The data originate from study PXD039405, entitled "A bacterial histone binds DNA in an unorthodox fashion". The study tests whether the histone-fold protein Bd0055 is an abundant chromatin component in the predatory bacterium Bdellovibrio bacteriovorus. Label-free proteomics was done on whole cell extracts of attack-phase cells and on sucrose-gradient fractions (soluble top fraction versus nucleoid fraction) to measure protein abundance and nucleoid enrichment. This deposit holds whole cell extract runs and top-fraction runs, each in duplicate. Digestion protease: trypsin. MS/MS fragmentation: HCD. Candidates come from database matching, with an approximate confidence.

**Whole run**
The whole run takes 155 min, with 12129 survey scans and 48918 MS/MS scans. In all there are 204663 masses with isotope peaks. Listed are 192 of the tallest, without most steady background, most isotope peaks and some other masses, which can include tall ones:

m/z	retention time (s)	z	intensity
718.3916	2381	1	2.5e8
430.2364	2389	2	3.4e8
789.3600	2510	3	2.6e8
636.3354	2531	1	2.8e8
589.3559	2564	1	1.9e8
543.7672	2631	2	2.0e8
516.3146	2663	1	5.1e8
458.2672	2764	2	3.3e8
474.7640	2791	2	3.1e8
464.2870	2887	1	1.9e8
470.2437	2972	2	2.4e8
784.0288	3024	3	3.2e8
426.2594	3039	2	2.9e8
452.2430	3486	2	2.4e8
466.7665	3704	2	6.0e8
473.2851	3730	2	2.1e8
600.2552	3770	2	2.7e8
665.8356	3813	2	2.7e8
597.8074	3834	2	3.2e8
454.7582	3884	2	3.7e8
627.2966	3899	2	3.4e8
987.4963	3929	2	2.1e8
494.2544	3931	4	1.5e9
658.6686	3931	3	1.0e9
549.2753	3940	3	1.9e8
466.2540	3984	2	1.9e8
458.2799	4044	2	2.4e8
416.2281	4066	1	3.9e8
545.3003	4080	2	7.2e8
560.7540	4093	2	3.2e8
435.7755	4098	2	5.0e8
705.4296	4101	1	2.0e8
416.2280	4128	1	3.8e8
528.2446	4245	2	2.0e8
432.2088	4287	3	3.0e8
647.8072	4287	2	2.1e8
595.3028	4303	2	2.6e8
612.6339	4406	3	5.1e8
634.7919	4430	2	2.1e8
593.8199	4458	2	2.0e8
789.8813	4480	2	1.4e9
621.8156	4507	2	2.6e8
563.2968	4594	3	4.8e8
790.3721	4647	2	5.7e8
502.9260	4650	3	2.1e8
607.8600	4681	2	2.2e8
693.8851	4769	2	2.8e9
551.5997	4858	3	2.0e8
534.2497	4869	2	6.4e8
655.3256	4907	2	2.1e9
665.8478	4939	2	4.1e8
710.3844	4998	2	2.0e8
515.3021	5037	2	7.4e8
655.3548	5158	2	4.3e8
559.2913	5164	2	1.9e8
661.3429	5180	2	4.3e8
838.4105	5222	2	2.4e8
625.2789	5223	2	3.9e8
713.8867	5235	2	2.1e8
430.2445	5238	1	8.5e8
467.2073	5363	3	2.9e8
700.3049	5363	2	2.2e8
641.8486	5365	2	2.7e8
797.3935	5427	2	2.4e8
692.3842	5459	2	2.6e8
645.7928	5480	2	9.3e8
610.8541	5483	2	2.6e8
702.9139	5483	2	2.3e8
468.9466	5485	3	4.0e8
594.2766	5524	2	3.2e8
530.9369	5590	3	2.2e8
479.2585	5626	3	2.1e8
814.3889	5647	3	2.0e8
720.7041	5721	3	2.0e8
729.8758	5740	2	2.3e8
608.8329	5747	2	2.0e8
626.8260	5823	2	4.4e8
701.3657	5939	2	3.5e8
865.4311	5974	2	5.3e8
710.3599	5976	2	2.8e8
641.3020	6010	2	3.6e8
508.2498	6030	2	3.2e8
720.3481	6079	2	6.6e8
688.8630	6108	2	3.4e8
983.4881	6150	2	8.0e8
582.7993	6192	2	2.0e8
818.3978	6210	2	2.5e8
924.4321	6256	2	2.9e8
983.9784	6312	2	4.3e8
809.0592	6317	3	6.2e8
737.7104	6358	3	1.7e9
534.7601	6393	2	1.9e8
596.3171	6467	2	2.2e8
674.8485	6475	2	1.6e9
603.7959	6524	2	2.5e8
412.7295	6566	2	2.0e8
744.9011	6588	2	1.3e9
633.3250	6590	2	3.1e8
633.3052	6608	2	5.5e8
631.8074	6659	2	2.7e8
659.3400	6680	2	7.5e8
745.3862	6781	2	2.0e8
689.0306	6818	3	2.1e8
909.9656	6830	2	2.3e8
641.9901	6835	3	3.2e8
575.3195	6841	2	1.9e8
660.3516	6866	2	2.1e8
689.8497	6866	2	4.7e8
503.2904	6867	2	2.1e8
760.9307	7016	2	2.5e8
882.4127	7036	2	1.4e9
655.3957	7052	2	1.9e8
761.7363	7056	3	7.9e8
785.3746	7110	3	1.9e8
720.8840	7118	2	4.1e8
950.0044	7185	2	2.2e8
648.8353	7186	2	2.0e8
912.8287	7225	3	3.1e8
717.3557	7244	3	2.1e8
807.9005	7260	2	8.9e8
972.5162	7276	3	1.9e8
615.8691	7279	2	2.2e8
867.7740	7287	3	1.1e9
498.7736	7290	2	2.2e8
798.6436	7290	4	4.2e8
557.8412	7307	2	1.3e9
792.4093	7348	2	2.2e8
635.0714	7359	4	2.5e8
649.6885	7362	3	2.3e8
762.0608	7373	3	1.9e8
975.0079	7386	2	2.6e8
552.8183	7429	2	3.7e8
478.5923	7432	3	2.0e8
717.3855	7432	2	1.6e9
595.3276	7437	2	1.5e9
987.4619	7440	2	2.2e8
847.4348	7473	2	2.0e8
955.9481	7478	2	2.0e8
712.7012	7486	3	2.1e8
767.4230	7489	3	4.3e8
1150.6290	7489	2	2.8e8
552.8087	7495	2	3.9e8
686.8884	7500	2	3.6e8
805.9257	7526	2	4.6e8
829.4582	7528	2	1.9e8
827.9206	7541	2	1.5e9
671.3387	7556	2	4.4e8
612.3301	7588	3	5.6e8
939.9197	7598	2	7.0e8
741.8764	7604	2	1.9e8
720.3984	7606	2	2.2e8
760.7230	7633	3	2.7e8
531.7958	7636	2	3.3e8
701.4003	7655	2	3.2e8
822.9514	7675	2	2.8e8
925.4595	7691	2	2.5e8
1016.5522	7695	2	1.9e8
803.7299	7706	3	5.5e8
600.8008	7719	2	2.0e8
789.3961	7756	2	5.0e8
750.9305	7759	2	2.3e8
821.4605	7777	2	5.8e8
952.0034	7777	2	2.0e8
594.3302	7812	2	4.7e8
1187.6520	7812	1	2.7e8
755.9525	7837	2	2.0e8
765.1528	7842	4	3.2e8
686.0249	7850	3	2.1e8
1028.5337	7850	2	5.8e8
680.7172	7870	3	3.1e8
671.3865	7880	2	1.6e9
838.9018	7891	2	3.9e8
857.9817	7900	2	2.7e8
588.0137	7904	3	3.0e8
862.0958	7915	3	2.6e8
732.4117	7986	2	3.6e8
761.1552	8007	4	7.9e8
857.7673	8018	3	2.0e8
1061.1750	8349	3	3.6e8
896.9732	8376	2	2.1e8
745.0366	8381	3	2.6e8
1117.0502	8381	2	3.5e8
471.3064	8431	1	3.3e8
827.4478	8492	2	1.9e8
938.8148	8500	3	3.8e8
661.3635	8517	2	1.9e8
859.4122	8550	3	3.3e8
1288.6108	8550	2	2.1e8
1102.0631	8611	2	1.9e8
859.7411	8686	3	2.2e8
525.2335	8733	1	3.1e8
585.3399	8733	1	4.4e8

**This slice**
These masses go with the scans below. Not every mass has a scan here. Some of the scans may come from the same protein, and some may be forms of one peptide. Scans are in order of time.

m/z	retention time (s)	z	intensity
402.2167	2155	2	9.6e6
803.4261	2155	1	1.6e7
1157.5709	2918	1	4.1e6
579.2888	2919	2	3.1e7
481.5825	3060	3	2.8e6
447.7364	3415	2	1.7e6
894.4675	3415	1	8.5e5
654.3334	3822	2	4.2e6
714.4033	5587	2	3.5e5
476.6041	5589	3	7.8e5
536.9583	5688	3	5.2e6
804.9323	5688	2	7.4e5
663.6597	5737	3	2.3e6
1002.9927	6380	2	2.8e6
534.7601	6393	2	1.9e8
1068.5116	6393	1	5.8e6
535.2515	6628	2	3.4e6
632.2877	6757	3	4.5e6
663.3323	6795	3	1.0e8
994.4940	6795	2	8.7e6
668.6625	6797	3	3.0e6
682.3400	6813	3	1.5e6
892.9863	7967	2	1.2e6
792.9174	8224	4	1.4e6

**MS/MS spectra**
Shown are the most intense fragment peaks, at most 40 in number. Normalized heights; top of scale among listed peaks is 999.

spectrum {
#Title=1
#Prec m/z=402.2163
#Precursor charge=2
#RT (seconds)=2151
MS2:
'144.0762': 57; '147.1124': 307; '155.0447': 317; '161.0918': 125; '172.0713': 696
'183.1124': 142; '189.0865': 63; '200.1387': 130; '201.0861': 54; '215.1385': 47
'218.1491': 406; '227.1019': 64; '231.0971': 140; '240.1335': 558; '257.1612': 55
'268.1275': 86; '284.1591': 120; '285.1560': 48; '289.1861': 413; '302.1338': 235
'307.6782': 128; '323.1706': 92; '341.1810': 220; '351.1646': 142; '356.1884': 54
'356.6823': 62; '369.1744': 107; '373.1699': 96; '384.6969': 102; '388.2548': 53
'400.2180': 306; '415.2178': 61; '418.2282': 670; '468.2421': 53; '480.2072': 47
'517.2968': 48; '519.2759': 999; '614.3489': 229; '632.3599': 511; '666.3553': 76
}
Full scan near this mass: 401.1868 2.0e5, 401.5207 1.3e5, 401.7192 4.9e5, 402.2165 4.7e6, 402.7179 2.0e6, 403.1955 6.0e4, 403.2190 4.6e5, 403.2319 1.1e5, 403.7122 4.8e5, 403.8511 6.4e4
Ranked matches: {"GNLTEAAK": "99%"}
From: DNA binding HTH domain-containing protein (Bd1238, Q6MNL0)
Ion assignments:
- 144.0762: a2
- 147.1124: y1
- 155.0447: b2-NH3
- 172.0713: b2
- 200.1387: y2-H2O
- 201.0861: internal EA
- 215.1385: internal LT
- 218.1491: y2
- 231.0971: internal TE
- 257.1612: a3
- 268.1275: b3-NH3
- 285.1560: b3
- 289.1861: y3
- 302.1338: internal TEA
- 307.6782: y6-H2O(2+)
- 369.1744: b4-NH3
- 373.1699: internal TEAA
- 400.2180: y4-H2O
- 415.2178: internal LTEA
- 418.2282: y4
- 519.2759: y5
- 614.3489: y6-H2O
- 632.3599: y6

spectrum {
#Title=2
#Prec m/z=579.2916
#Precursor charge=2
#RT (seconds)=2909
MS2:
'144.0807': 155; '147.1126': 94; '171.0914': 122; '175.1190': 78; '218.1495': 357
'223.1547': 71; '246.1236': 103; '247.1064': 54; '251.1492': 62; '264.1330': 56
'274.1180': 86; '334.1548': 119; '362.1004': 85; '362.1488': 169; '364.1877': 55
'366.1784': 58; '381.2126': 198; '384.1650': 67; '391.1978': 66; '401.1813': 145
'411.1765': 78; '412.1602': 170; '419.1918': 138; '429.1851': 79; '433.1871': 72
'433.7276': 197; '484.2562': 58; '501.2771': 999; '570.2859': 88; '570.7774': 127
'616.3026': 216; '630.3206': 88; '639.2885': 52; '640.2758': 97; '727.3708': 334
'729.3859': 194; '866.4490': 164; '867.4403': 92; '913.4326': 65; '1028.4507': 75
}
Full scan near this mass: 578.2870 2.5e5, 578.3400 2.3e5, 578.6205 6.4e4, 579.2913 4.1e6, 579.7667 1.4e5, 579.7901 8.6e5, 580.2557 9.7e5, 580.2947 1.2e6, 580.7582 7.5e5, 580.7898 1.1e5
Ranked matches: {"QYHIDPSAAR": "99%"}
From: DNA binding HTH domain-containing protein (Bd1238, Q6MNL0)
Ion assignments:
- 175.1190: y1
- 223.1547: internal HI-CO
- 251.1492: internal HI
- 264.1330: a2
- 274.1180: b2-H2O
- 366.1784: internal HID
- 411.1765: b3-H2O
- 412.1602: b3-NH3
- 429.1851: b3
- 433.7276: y8(2+)
- 484.2562: y5-NH3
- 501.2771: y5
- 570.2859: p-H2O(2+)
- 570.7774: p-NH3(2+)
- 616.3026: y6
- 639.2885: b5-H2O
- 640.2758: b5-NH3
- 729.3859: y7
- 866.4490: y8
Probable second peptide in the scan: MDDAPEASAPR [z=2] - b3 362.1004, y6 630.3206, y7 727.3708, y9 913.4326

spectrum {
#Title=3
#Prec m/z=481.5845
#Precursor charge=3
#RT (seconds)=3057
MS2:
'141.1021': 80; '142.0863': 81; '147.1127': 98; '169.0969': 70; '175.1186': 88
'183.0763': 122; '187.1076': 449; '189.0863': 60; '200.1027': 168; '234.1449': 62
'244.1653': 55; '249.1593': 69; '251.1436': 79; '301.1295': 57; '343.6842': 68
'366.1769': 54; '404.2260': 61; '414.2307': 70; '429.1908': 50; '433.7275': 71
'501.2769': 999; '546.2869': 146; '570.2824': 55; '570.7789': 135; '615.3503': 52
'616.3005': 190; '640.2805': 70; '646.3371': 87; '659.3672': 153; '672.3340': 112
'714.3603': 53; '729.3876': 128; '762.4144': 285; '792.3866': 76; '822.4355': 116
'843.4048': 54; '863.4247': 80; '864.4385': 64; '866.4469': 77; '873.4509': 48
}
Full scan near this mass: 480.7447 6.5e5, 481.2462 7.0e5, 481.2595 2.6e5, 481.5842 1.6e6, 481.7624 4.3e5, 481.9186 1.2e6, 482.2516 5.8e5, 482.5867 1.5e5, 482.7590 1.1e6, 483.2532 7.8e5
Against scan 2, the neutral mass is about 285.16 Da heavier. The peaks in common include that scan's y1, y5, y6, y7, y8 and y8(2+). Moved by the same mass: scan 2's b3 to 714.3603 (b5 here).
Ranked matches: {"VK(cm)QYHIDPSAAR": "70%"}
From: DNA binding HTH domain-containing protein (Bd1238, Q6MNL0), if the peptide is right
Ion assignments:
- 175.1186: y1
- 251.1436: y5(2+)
- 301.1295: internal YH
- 366.1769: internal HID
- 404.2260: y4
- 414.2307: b3
- 429.1908: internal QYH
- 433.7275: y8(2+)
- 501.2769: y5
- 570.2824: y10-H2O(2+)
- 570.7789: y10-NH3(2+)
- 616.3005: y6
- 672.3340: y11(2+)
- 714.3603: b5
- 729.3876: y7
- 866.4469: y8

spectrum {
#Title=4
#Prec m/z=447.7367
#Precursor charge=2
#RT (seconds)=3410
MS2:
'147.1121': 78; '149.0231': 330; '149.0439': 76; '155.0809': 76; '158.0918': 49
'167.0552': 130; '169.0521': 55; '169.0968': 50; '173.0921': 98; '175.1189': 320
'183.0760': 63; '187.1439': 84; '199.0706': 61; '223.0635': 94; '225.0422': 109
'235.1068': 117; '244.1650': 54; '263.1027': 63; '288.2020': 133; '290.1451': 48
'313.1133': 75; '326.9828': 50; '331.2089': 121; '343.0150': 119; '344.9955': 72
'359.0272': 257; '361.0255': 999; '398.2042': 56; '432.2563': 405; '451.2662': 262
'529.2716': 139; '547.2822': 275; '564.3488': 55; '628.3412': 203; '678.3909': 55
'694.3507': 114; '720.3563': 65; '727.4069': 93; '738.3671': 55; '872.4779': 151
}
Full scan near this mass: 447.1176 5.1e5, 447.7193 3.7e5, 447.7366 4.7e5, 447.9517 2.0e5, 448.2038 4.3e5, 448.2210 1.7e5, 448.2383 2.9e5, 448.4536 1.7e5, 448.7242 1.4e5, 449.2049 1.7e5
Ranked matches: {"ESNIYIR": "99%"}
From: Putative serine proteinase (Bd3079, Q6MIS0)
Ion assignments:
- 158.0918: y1-NH3
- 175.1189: y1
- 199.0706: b2-H2O
- 288.2020: y2
- 313.1133: b3-H2O
- 451.2662: y3
- 564.3488: y4
- 678.3909: y5
- 720.3563: b6

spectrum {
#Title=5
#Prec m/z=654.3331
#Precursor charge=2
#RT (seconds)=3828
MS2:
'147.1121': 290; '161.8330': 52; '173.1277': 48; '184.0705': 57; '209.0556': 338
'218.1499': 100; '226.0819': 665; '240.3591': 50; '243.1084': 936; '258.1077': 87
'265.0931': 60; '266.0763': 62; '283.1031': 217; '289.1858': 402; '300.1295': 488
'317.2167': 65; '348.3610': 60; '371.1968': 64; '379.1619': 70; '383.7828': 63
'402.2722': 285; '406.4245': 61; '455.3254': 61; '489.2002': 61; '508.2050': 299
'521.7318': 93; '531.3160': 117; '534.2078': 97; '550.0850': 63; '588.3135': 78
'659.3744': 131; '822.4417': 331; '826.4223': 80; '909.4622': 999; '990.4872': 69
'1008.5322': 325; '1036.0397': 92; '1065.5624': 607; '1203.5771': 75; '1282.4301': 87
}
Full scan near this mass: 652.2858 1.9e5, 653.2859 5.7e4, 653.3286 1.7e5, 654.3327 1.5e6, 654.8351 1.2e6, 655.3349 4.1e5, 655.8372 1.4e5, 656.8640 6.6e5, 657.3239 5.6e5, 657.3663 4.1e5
Ranked matches: {"NQGVSYQEIAAK": "99%"}
From: Imidazolonepropionase (hutI, Q6MJP9)
Ion assignments:
- 147.1121: y1
- 218.1499: y2
- 226.0819: b2-NH3
- 243.1084: b2
- 258.1077: internal QE
- 283.1031: b3-NH3
- 289.1858: y3
- 300.1295: b3
- 379.1619: internal SYQ
- 402.2722: y4
- 508.2050: internal SYQE
- 531.3160: y5
- 588.3135: y11-H2O(2+)
- 659.3744: y6
- 822.4417: y7
- 909.4622: y8
- 1008.5322: y9
- 1065.5624: y10

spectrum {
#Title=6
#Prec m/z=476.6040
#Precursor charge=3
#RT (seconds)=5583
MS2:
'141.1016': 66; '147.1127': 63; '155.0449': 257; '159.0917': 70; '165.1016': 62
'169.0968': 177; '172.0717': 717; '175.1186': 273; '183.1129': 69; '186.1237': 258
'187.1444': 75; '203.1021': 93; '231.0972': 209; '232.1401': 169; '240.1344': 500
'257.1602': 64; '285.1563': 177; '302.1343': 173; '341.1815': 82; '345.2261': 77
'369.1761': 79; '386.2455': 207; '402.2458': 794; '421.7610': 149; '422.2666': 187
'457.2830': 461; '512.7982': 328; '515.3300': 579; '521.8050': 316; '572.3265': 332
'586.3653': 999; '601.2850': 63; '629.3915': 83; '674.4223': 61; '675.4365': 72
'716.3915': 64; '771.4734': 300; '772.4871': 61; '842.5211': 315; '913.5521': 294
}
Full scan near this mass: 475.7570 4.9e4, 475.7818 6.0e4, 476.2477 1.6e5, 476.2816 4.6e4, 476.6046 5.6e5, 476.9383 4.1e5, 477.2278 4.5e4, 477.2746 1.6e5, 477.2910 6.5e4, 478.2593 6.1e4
Compared with scan 1, this peptide measures about 624.37 Da heavier. The peaks in common include that scan's b2 and b3. Shifted by that mass: that scan's y1 to 771.4734 (y7 here), y2 to 842.5211 (y8 here), y3 to 913.5521 (y9 here).
Ranked matches: {"GNLTEAAK(cam)ALGIGR": "90%"}
From: DNA binding HTH domain-containing protein (Bd1238, Q6MNL0)
Ion assignments:
- 155.0449: b2-NH3
- 172.0717: b2
- 175.1186: y1
- 203.1021: internal TE-CO
- 231.0972: internal TE
- 232.1401: y2
- 257.1602: a3
- 285.1563: b3
- 302.1343: internal TEA
- 345.2261: y3
- 369.1761: b4-NH3
- 386.2455: y7(2+)
- 402.2458: y4
- 421.7610: y8(2+)
- 457.2830: y9(2+)
- 512.7982: y10-H2O(2+)
- 515.3300: y5
- 521.8050: y10(2+)
- 572.3265: y11(2+)
- 586.3653: y6
- 771.4734: y7
- 842.5211: y8
- 913.5521: y9

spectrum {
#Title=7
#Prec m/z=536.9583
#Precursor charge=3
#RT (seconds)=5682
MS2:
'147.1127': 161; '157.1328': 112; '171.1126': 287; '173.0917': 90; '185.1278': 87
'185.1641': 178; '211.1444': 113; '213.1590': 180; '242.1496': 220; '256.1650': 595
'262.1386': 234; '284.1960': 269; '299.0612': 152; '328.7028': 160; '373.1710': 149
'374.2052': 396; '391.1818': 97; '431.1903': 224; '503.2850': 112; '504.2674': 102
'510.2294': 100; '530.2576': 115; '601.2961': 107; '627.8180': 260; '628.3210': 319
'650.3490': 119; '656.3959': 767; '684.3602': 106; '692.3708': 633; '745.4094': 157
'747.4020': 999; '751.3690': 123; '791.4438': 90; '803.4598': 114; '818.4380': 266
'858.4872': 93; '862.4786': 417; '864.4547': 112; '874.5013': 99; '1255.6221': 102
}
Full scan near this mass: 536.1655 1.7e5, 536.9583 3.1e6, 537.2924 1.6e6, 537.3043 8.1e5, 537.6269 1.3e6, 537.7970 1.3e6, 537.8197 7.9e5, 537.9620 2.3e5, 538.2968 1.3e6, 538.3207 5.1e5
Ranked matches: {"LGALSGDHLLQIEDK": "99%"}
From: Imidazolonepropionase (hutI, Q6MJP9)
Ion assignments:
- 147.1127: y1
- 171.1126: b2
- 242.1496: b3
- 262.1386: y2
- 373.1710: y3-H2O
- 391.1818: y3
- 504.2674: y4
- 627.8180: y11(2+)
- 628.3210: y11(2+) M+1
- 684.3602: y12(2+)
- 745.4094: y6
- 751.3690: b8
- 858.4872: y7
- 864.4547: b9
Probable second peptide in the scan: AALAPFADVAK [z=2] - b3 256.1650, y5 503.2850, y6 650.3490, y7 747.4020, y8 818.4380

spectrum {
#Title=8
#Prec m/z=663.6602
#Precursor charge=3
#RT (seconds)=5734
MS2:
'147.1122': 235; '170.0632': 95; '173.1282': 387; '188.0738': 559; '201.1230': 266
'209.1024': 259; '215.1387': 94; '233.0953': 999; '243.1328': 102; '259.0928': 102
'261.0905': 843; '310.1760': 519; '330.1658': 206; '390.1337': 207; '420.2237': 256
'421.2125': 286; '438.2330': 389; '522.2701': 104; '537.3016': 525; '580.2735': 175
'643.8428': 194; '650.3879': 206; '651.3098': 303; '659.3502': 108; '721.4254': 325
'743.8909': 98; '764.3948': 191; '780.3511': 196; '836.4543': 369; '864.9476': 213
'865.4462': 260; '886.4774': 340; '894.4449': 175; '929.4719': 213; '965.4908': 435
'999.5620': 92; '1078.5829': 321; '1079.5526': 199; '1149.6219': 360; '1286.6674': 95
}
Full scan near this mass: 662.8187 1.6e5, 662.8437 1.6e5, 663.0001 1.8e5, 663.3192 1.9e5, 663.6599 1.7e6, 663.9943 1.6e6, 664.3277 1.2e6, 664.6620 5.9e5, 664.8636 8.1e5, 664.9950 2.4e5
Ranked matches: {"MEELEAHAIEN(deam)AIVQYK": "99%"}
From: DNA binding HTH domain-containing protein (Bd1238, Q6MNL0)
Ion assignments:
- 147.1122: y1
- 209.1024: internal AH
- 215.1387: internal EL-CO
- 233.0953: a2
- 243.1328: internal EL
- 259.0928: internal EE
- 261.0905: b2
- 310.1760: y2
- 390.1337: b3
- 420.2237: y3-H2O
- 421.2125: y3-NH3
- 438.2330: y3
- 537.3016: y4
- 643.8428: y11(2+)
- 650.3879: y5
- 721.4254: y6
- 743.8909: y13(2+)
- 836.4543: y7
- 864.9476: y15(2+)
- 865.4462: y15(2+) M+1
- 929.4719: y16(2+)
- 965.4908: y8
- 1078.5829: y9
- 1149.6219: y10
- 1286.6674: y11

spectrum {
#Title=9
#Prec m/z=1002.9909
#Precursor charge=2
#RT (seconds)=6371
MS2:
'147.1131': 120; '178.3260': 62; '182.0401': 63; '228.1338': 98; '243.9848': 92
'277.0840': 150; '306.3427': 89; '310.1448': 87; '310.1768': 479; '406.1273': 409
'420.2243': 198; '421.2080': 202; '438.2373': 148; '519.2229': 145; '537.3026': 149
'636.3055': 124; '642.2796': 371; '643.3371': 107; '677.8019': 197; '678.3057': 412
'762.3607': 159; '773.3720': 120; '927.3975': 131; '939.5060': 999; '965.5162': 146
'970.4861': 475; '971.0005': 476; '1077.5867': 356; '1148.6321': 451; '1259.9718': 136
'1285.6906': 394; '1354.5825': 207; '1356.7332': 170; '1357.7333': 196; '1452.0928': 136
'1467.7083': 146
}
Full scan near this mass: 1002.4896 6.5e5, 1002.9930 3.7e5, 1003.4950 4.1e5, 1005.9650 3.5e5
Ranked matches: {"M(ox)EELEAHAIENAIVQYK as its M+1 isotope": "99%"}
From: DNA binding HTH domain-containing protein (Bd1238, Q6MNL0)
Ion assignments:
- 147.1131: y1
- 228.1338: internal VQ
- 277.0840: b2
- 310.1768: y2
- 406.1273: b3
- 420.2243: y3-H2O
- 421.2080: y3-NH3
- 438.2373: y3
- 537.3026: y4
- 642.2796: b11(2+)
- 643.3371: y11(2+)
- 677.8019: b12(2+)
- 678.3057: b12(2+) M+1
- 927.3975: b8
- 970.4861: p-CH4SO(2+)
- 1077.5867: y9
- 1148.6321: y10
- 1285.6906: y11
- 1354.5825: b12
- 1356.7332: y12
- 1357.7333: y12 M+1

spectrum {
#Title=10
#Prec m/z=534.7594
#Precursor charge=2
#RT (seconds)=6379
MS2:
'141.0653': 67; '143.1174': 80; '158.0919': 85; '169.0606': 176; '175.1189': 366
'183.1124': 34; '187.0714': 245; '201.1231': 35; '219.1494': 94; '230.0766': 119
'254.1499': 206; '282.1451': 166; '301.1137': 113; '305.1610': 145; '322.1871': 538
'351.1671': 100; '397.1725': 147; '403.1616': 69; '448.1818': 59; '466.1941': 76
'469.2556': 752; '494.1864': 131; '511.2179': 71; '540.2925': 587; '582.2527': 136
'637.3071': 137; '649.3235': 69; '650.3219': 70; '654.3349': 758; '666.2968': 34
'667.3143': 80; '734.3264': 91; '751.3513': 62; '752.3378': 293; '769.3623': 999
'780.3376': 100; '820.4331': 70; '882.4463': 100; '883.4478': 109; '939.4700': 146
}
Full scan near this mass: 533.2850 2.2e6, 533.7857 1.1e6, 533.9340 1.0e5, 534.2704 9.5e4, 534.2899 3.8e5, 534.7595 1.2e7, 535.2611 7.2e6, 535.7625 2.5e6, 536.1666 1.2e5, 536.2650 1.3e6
Ranked matches: {"EGLDNAFFR": "99%"}
From: DNA binding HTH domain-containing protein (Bd1238, Q6MNL0)
Ion assignments:
- 158.0919: y1-NH3
- 169.0606: b2-H2O
- 175.1189: y1
- 187.0714: b2
- 230.0766: internal DN
- 282.1451: b3-H2O
- 301.1137: internal DNA
- 305.1610: y2-NH3
- 322.1871: y2
- 397.1725: b4-H2O
- 448.1818: internal DNAF
- 469.2556: y3
- 511.2179: b5-H2O
- 540.2925: y4
- 582.2527: b6-H2O
- 637.3071: y5-NH3
- 654.3349: y5
- 751.3513: y6-H2O
- 752.3378: y6-NH3
- 769.3623: y6
- 882.4463: y7
- 883.4478: y7 M+1
- 939.4700: y8

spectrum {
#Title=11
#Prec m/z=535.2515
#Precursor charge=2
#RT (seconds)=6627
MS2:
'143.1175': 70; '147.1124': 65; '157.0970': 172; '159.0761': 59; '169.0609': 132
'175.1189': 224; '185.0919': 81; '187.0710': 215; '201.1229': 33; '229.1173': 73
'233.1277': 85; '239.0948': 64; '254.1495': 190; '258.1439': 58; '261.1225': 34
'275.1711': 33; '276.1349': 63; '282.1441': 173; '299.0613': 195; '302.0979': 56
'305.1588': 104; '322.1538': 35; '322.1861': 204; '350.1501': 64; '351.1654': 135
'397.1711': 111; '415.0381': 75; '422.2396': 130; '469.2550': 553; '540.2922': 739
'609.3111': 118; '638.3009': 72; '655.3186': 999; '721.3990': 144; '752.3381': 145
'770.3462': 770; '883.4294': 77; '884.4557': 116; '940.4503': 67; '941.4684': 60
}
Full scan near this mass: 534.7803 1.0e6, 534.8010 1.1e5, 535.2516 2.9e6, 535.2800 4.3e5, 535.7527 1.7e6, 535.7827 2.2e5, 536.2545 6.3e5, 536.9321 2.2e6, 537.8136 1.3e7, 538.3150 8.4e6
Against scan 10, the neutral mass is about 0.98 Da heavier. The peaks in common include that scan's b2, y1, y2, y3 and y4. Shifted by that mass: scan 10's y5 to 655.3186, y6 to 770.3462, y7 to 883.4294, y8 to 940.4503.
Ranked matches: {"EGLDN(deam)AFFR": "99%"}
From: DNA binding HTH domain-containing protein (Bd1238, Q6MNL0)
Ion assignments:
- 159.0761: a2
- 169.0609: b2-H2O
- 175.1189: y1
- 187.0710: b2
- 201.1229: internal LD-CO
- 229.1173: internal LD
- 282.1441: b3-H2O
- 302.0979: internal DN(deam)A
- 305.1588: y2-NH3
- 322.1861: y2
- 397.1711: b4-H2O
- 469.2550: y3
- 540.2922: y4
- 655.3186: y5
- 752.3381: y6-H2O
- 770.3462: y6
- 883.4294: y7
- 940.4503: y8

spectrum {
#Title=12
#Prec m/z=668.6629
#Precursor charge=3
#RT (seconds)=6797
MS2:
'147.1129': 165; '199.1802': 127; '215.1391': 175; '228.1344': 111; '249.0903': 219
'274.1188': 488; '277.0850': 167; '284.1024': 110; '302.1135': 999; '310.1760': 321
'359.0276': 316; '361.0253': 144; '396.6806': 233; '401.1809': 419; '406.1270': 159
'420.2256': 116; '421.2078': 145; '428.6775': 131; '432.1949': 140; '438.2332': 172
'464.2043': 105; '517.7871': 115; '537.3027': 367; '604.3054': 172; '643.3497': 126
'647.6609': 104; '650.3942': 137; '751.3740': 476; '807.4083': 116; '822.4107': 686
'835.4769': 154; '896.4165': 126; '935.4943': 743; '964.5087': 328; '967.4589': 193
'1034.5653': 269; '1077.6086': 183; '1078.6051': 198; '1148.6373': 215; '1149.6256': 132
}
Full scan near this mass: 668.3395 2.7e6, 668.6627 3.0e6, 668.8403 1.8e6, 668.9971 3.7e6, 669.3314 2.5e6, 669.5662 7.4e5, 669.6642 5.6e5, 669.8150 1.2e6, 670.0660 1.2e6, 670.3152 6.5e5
Compared with scan 8, this peptide measures about 15.01 Da heavier. Recurring here: that scan's y1, y2, y3, y4 and y5.
Ranked matches: {"M(ox)EELEAHAIENAIVQYK": "99%"}
From: DNA binding HTH domain-containing protein (Bd1238, Q6MNL0)
Ion assignments:
- 147.1129: y1
- 249.0903: a2
- 277.0850: b2
- 310.1760: y2
- 406.1270: b3
- 420.2256: y3-H2O
- 421.2078: y3-NH3
- 428.6775: b7(2+)
- 438.2332: y3
- 464.2043: b8(2+)
- 537.3027: y4
- 643.3497: y11(2+)
- 650.3942: y5
- 835.4769: y7
- 964.5087: y8
- 1077.6086: y9
- 1078.6051: y9 M+1
- 1148.6373: y10

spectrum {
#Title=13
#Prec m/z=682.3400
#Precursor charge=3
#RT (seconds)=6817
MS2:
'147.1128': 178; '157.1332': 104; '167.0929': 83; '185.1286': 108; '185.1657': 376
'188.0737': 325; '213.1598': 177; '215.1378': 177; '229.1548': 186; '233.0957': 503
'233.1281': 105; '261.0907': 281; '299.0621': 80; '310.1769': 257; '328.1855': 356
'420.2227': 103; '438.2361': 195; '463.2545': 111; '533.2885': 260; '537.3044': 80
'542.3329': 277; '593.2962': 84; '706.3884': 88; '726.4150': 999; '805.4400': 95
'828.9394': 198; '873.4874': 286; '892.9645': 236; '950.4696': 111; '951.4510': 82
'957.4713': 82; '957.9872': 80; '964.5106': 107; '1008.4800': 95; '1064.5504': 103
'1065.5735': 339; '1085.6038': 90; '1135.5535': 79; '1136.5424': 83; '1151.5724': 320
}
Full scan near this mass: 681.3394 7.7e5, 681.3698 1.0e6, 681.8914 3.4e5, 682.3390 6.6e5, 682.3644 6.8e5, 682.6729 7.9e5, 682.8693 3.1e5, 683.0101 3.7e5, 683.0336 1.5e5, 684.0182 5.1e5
Ranked matches: {"MEELEAH(cam)AIENAIVQYK": "25%", "MEE(cam)LEAHAIENAIVQYK": "5%", "MEELE(cam)AHAIENAIVQYK": "5%"}
Too few site-determining ions to place the modification firmly.
From: DNA binding HTH domain-containing protein (Bd1238, Q6MNL0), if the peptide is right
Ion assignments (first sequence):
- 147.1128: y1
- 233.0957: a2
- 261.0907: b2
- 310.1769: y2
- 420.2227: y3-H2O
- 438.2361: y3
- 537.3044: y4
- 892.9645: y15(2+)
- 964.5106: y8

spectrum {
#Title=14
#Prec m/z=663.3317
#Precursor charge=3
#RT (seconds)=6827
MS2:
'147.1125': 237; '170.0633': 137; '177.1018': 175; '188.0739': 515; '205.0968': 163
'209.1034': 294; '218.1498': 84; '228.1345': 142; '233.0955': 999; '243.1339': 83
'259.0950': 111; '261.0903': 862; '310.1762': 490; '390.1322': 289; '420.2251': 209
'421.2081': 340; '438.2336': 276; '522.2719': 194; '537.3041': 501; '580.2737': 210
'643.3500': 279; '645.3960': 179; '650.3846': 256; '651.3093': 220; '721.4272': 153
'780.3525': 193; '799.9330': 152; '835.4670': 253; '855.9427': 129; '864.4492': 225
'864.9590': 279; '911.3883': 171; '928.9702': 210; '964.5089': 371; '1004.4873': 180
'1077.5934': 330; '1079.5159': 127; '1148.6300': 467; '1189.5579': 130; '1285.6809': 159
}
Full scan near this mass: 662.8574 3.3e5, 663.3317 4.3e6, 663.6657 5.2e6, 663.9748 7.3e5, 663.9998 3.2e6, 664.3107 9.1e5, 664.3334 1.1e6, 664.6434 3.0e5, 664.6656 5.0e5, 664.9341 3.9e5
Relative to scan 8, this peptide measures about 0.99 Da lighter. Recurring here: that scan's b2, b3, y1, y2, y3, y4, y5 and y6. Shifted by that mass: scan 8's y7 to 835.4670, y8 to 964.5089, y9 to 1077.5934, y10 to 1148.6300, y11 to 1285.6809.
Ranked matches: {"MEELEAHAIENAIVQYK": "99%"}
From: DNA binding HTH domain-containing protein (Bd1238, Q6MNL0)
Ion assignments:
- 147.1125: y1
- 209.1034: internal AH
- 228.1345: internal VQ
- 233.0955: a2
- 243.1339: internal EL
- 261.0903: b2
- 310.1762: y2
- 390.1322: b3
- 420.2251: y3-H2O
- 421.2081: y3-NH3
- 438.2336: y3
- 537.3041: y4
- 643.3500: y11(2+)
- 650.3846: y5
- 721.4272: y6
- 799.9330: y14(2+)
- 835.4670: y7
- 855.9427: y15-NH3(2+)
- 864.4492: y15(2+)
- 911.3883: b8
- 928.9702: y16(2+)
- 964.5089: y8
- 1077.5934: y9
- 1148.6300: y10
- 1285.6809: y11

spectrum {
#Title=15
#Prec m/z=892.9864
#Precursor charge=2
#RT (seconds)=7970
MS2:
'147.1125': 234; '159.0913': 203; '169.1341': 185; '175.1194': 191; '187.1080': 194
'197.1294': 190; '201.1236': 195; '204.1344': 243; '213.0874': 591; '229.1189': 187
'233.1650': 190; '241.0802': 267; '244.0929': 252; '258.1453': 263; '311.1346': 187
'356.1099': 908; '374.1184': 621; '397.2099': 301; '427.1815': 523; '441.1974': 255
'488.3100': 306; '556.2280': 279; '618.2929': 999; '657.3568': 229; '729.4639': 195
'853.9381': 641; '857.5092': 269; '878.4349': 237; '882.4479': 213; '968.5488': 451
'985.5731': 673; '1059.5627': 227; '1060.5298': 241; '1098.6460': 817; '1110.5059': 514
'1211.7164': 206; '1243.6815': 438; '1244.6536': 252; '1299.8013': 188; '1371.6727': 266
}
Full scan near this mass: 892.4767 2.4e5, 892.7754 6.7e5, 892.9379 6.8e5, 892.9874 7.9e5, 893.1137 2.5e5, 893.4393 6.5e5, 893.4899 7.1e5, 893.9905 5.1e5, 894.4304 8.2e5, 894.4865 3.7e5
Ranked matches: {"EEDLSLLQQAAVVIEK": "99%"}
From: Imidazolonepropionase (hutI, Q6MJP9)
Ion assignments:
- 147.1125: y1
- 241.0802: b2-H2O
- 258.1453: y2-H2O
- 356.1099: b3-H2O
- 374.1184: b3
- 488.3100: y4
- 556.2280: b5-H2O
- 729.4639: y7
- 857.5092: y8
- 968.5488: y9-NH3
- 985.5731: y9
- 1098.6460: y10
- 1211.7164: y11

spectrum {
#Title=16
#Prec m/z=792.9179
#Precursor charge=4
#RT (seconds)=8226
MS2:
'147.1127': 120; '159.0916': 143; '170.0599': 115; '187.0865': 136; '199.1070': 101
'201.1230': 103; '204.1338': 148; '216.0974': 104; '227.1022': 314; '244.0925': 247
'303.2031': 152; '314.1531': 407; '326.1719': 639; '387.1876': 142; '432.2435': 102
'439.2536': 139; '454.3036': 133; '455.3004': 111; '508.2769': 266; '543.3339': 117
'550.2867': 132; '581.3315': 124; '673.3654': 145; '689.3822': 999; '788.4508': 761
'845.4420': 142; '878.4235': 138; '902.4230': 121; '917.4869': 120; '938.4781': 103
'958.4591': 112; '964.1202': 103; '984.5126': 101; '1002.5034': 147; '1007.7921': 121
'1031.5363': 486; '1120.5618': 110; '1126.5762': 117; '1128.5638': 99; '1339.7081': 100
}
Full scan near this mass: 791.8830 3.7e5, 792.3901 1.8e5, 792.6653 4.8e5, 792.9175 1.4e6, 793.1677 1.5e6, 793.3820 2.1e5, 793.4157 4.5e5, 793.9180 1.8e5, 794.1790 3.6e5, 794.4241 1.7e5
Ranked matches: {"MSLPEVIAAYTVGGAHALNLQNEVGSLEVGK as its M+1 isotope": "85%"}
From: Imidazolonepropionase (hutI, Q6MJP9)
Ion assignments:
- 147.1127: y1
- 199.1070: internal PE-CO
- 201.1230: internal SL
- 204.1338: y2
- 216.0974: internal NE-CO
- 227.1022: internal PE
- 244.0925: internal NE
- 303.2031: y3
- 314.1531: b3-H2O
- 326.1719: internal PEV
- 387.1876: internal GSLE
- 432.2435: y4
- 439.2536: internal LPEV
- 581.3315: internal PEVIAA
- 689.3822: y7
- 788.4508: y8
- 845.4420: y16-H2O(2+)
- 917.4869: y9
- 938.4781: y19-NH3(2+)
- 1031.5363: y10

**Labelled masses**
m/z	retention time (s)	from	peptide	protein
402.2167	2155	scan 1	GNLTEAAK	DNA binding HTH domain-containing protein (Q6MNL0)
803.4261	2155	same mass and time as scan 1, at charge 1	GNLTEAAK	DNA binding HTH domain-containing protein (Q6MNL0)
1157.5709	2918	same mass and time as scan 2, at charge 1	QYHIDPSAAR	DNA binding HTH domain-containing protein (Q6MNL0)
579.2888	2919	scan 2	QYHIDPSAAR	DNA binding HTH domain-containing protein (Q6MNL0)
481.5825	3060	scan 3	VK(cm)QYHIDPSAAR (uncertain)	DNA binding HTH domain-containing protein (Q6MNL0), if the peptide is right
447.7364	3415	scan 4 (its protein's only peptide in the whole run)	ESNIYIR	Putative serine proteinase (Q6MIS0) (rests on one peptide)
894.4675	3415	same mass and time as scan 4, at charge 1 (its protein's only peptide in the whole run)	ESNIYIR	Putative serine proteinase (Q6MIS0) (rests on one peptide)
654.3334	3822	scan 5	NQGVSYQEIAAK	hutI
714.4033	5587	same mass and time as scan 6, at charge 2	GNLTEAAK(cam)ALGIGR	DNA binding HTH domain-containing protein (Q6MNL0)
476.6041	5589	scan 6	GNLTEAAK(cam)ALGIGR	DNA binding HTH domain-containing protein (Q6MNL0)
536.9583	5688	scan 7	LGALSGDHLLQIEDK	hutI
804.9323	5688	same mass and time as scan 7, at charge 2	LGALSGDHLLQIEDK	hutI
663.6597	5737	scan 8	MEELEAHAIEN(deam)AIVQYK	DNA binding HTH domain-containing protein (Q6MNL0)
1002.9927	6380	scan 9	M(ox)EELEAHAIENAIVQYK as its M+1 isotope	DNA binding HTH domain-containing protein (Q6MNL0)
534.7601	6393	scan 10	EGLDNAFFR	DNA binding HTH domain-containing protein (Q6MNL0)
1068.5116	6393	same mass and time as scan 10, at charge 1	EGLDNAFFR	DNA binding HTH domain-containing protein (Q6MNL0)
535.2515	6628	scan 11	EGLDN(deam)AFFR	DNA binding HTH domain-containing protein (Q6MNL0)
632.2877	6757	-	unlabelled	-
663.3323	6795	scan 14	MEELEAHAIENAIVQYK	DNA binding HTH domain-containing protein (Q6MNL0)
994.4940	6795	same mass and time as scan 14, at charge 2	MEELEAHAIENAIVQYK	DNA binding HTH domain-containing protein (Q6MNL0)
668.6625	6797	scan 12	M(ox)EELEAHAIENAIVQYK	DNA binding HTH domain-containing protein (Q6MNL0)
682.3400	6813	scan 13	MEELEAH(cam)AIENAIVQYK (only a guess)	DNA binding HTH domain-containing protein (Q6MNL0), if the peptide is right
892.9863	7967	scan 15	EEDLSLLQQAAVVIEK	hutI
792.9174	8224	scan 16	MSLPEVIAAYTVGGAHALNLQNEVGSLEVGK as its M+1 isotope	hutI

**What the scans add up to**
- Scans 1, 2, 6, 8, 9, 10, 11, 12 and 14: 5 peptides of DNA binding HTH domain-containing protein (Bd1238, Q6MNL0). These scans cover residues 40-48, 90-120 and 129-138 of its 144 residues. Scans 3 and 13 may belong here too.
- Scans 5, 7, 15 and 16: 4 peptides of Imidazolonepropionase (hutI, Q6MJP9). These scans cover residues 36-51, 108-119, 273-287 and 355-385 of its 423 residues.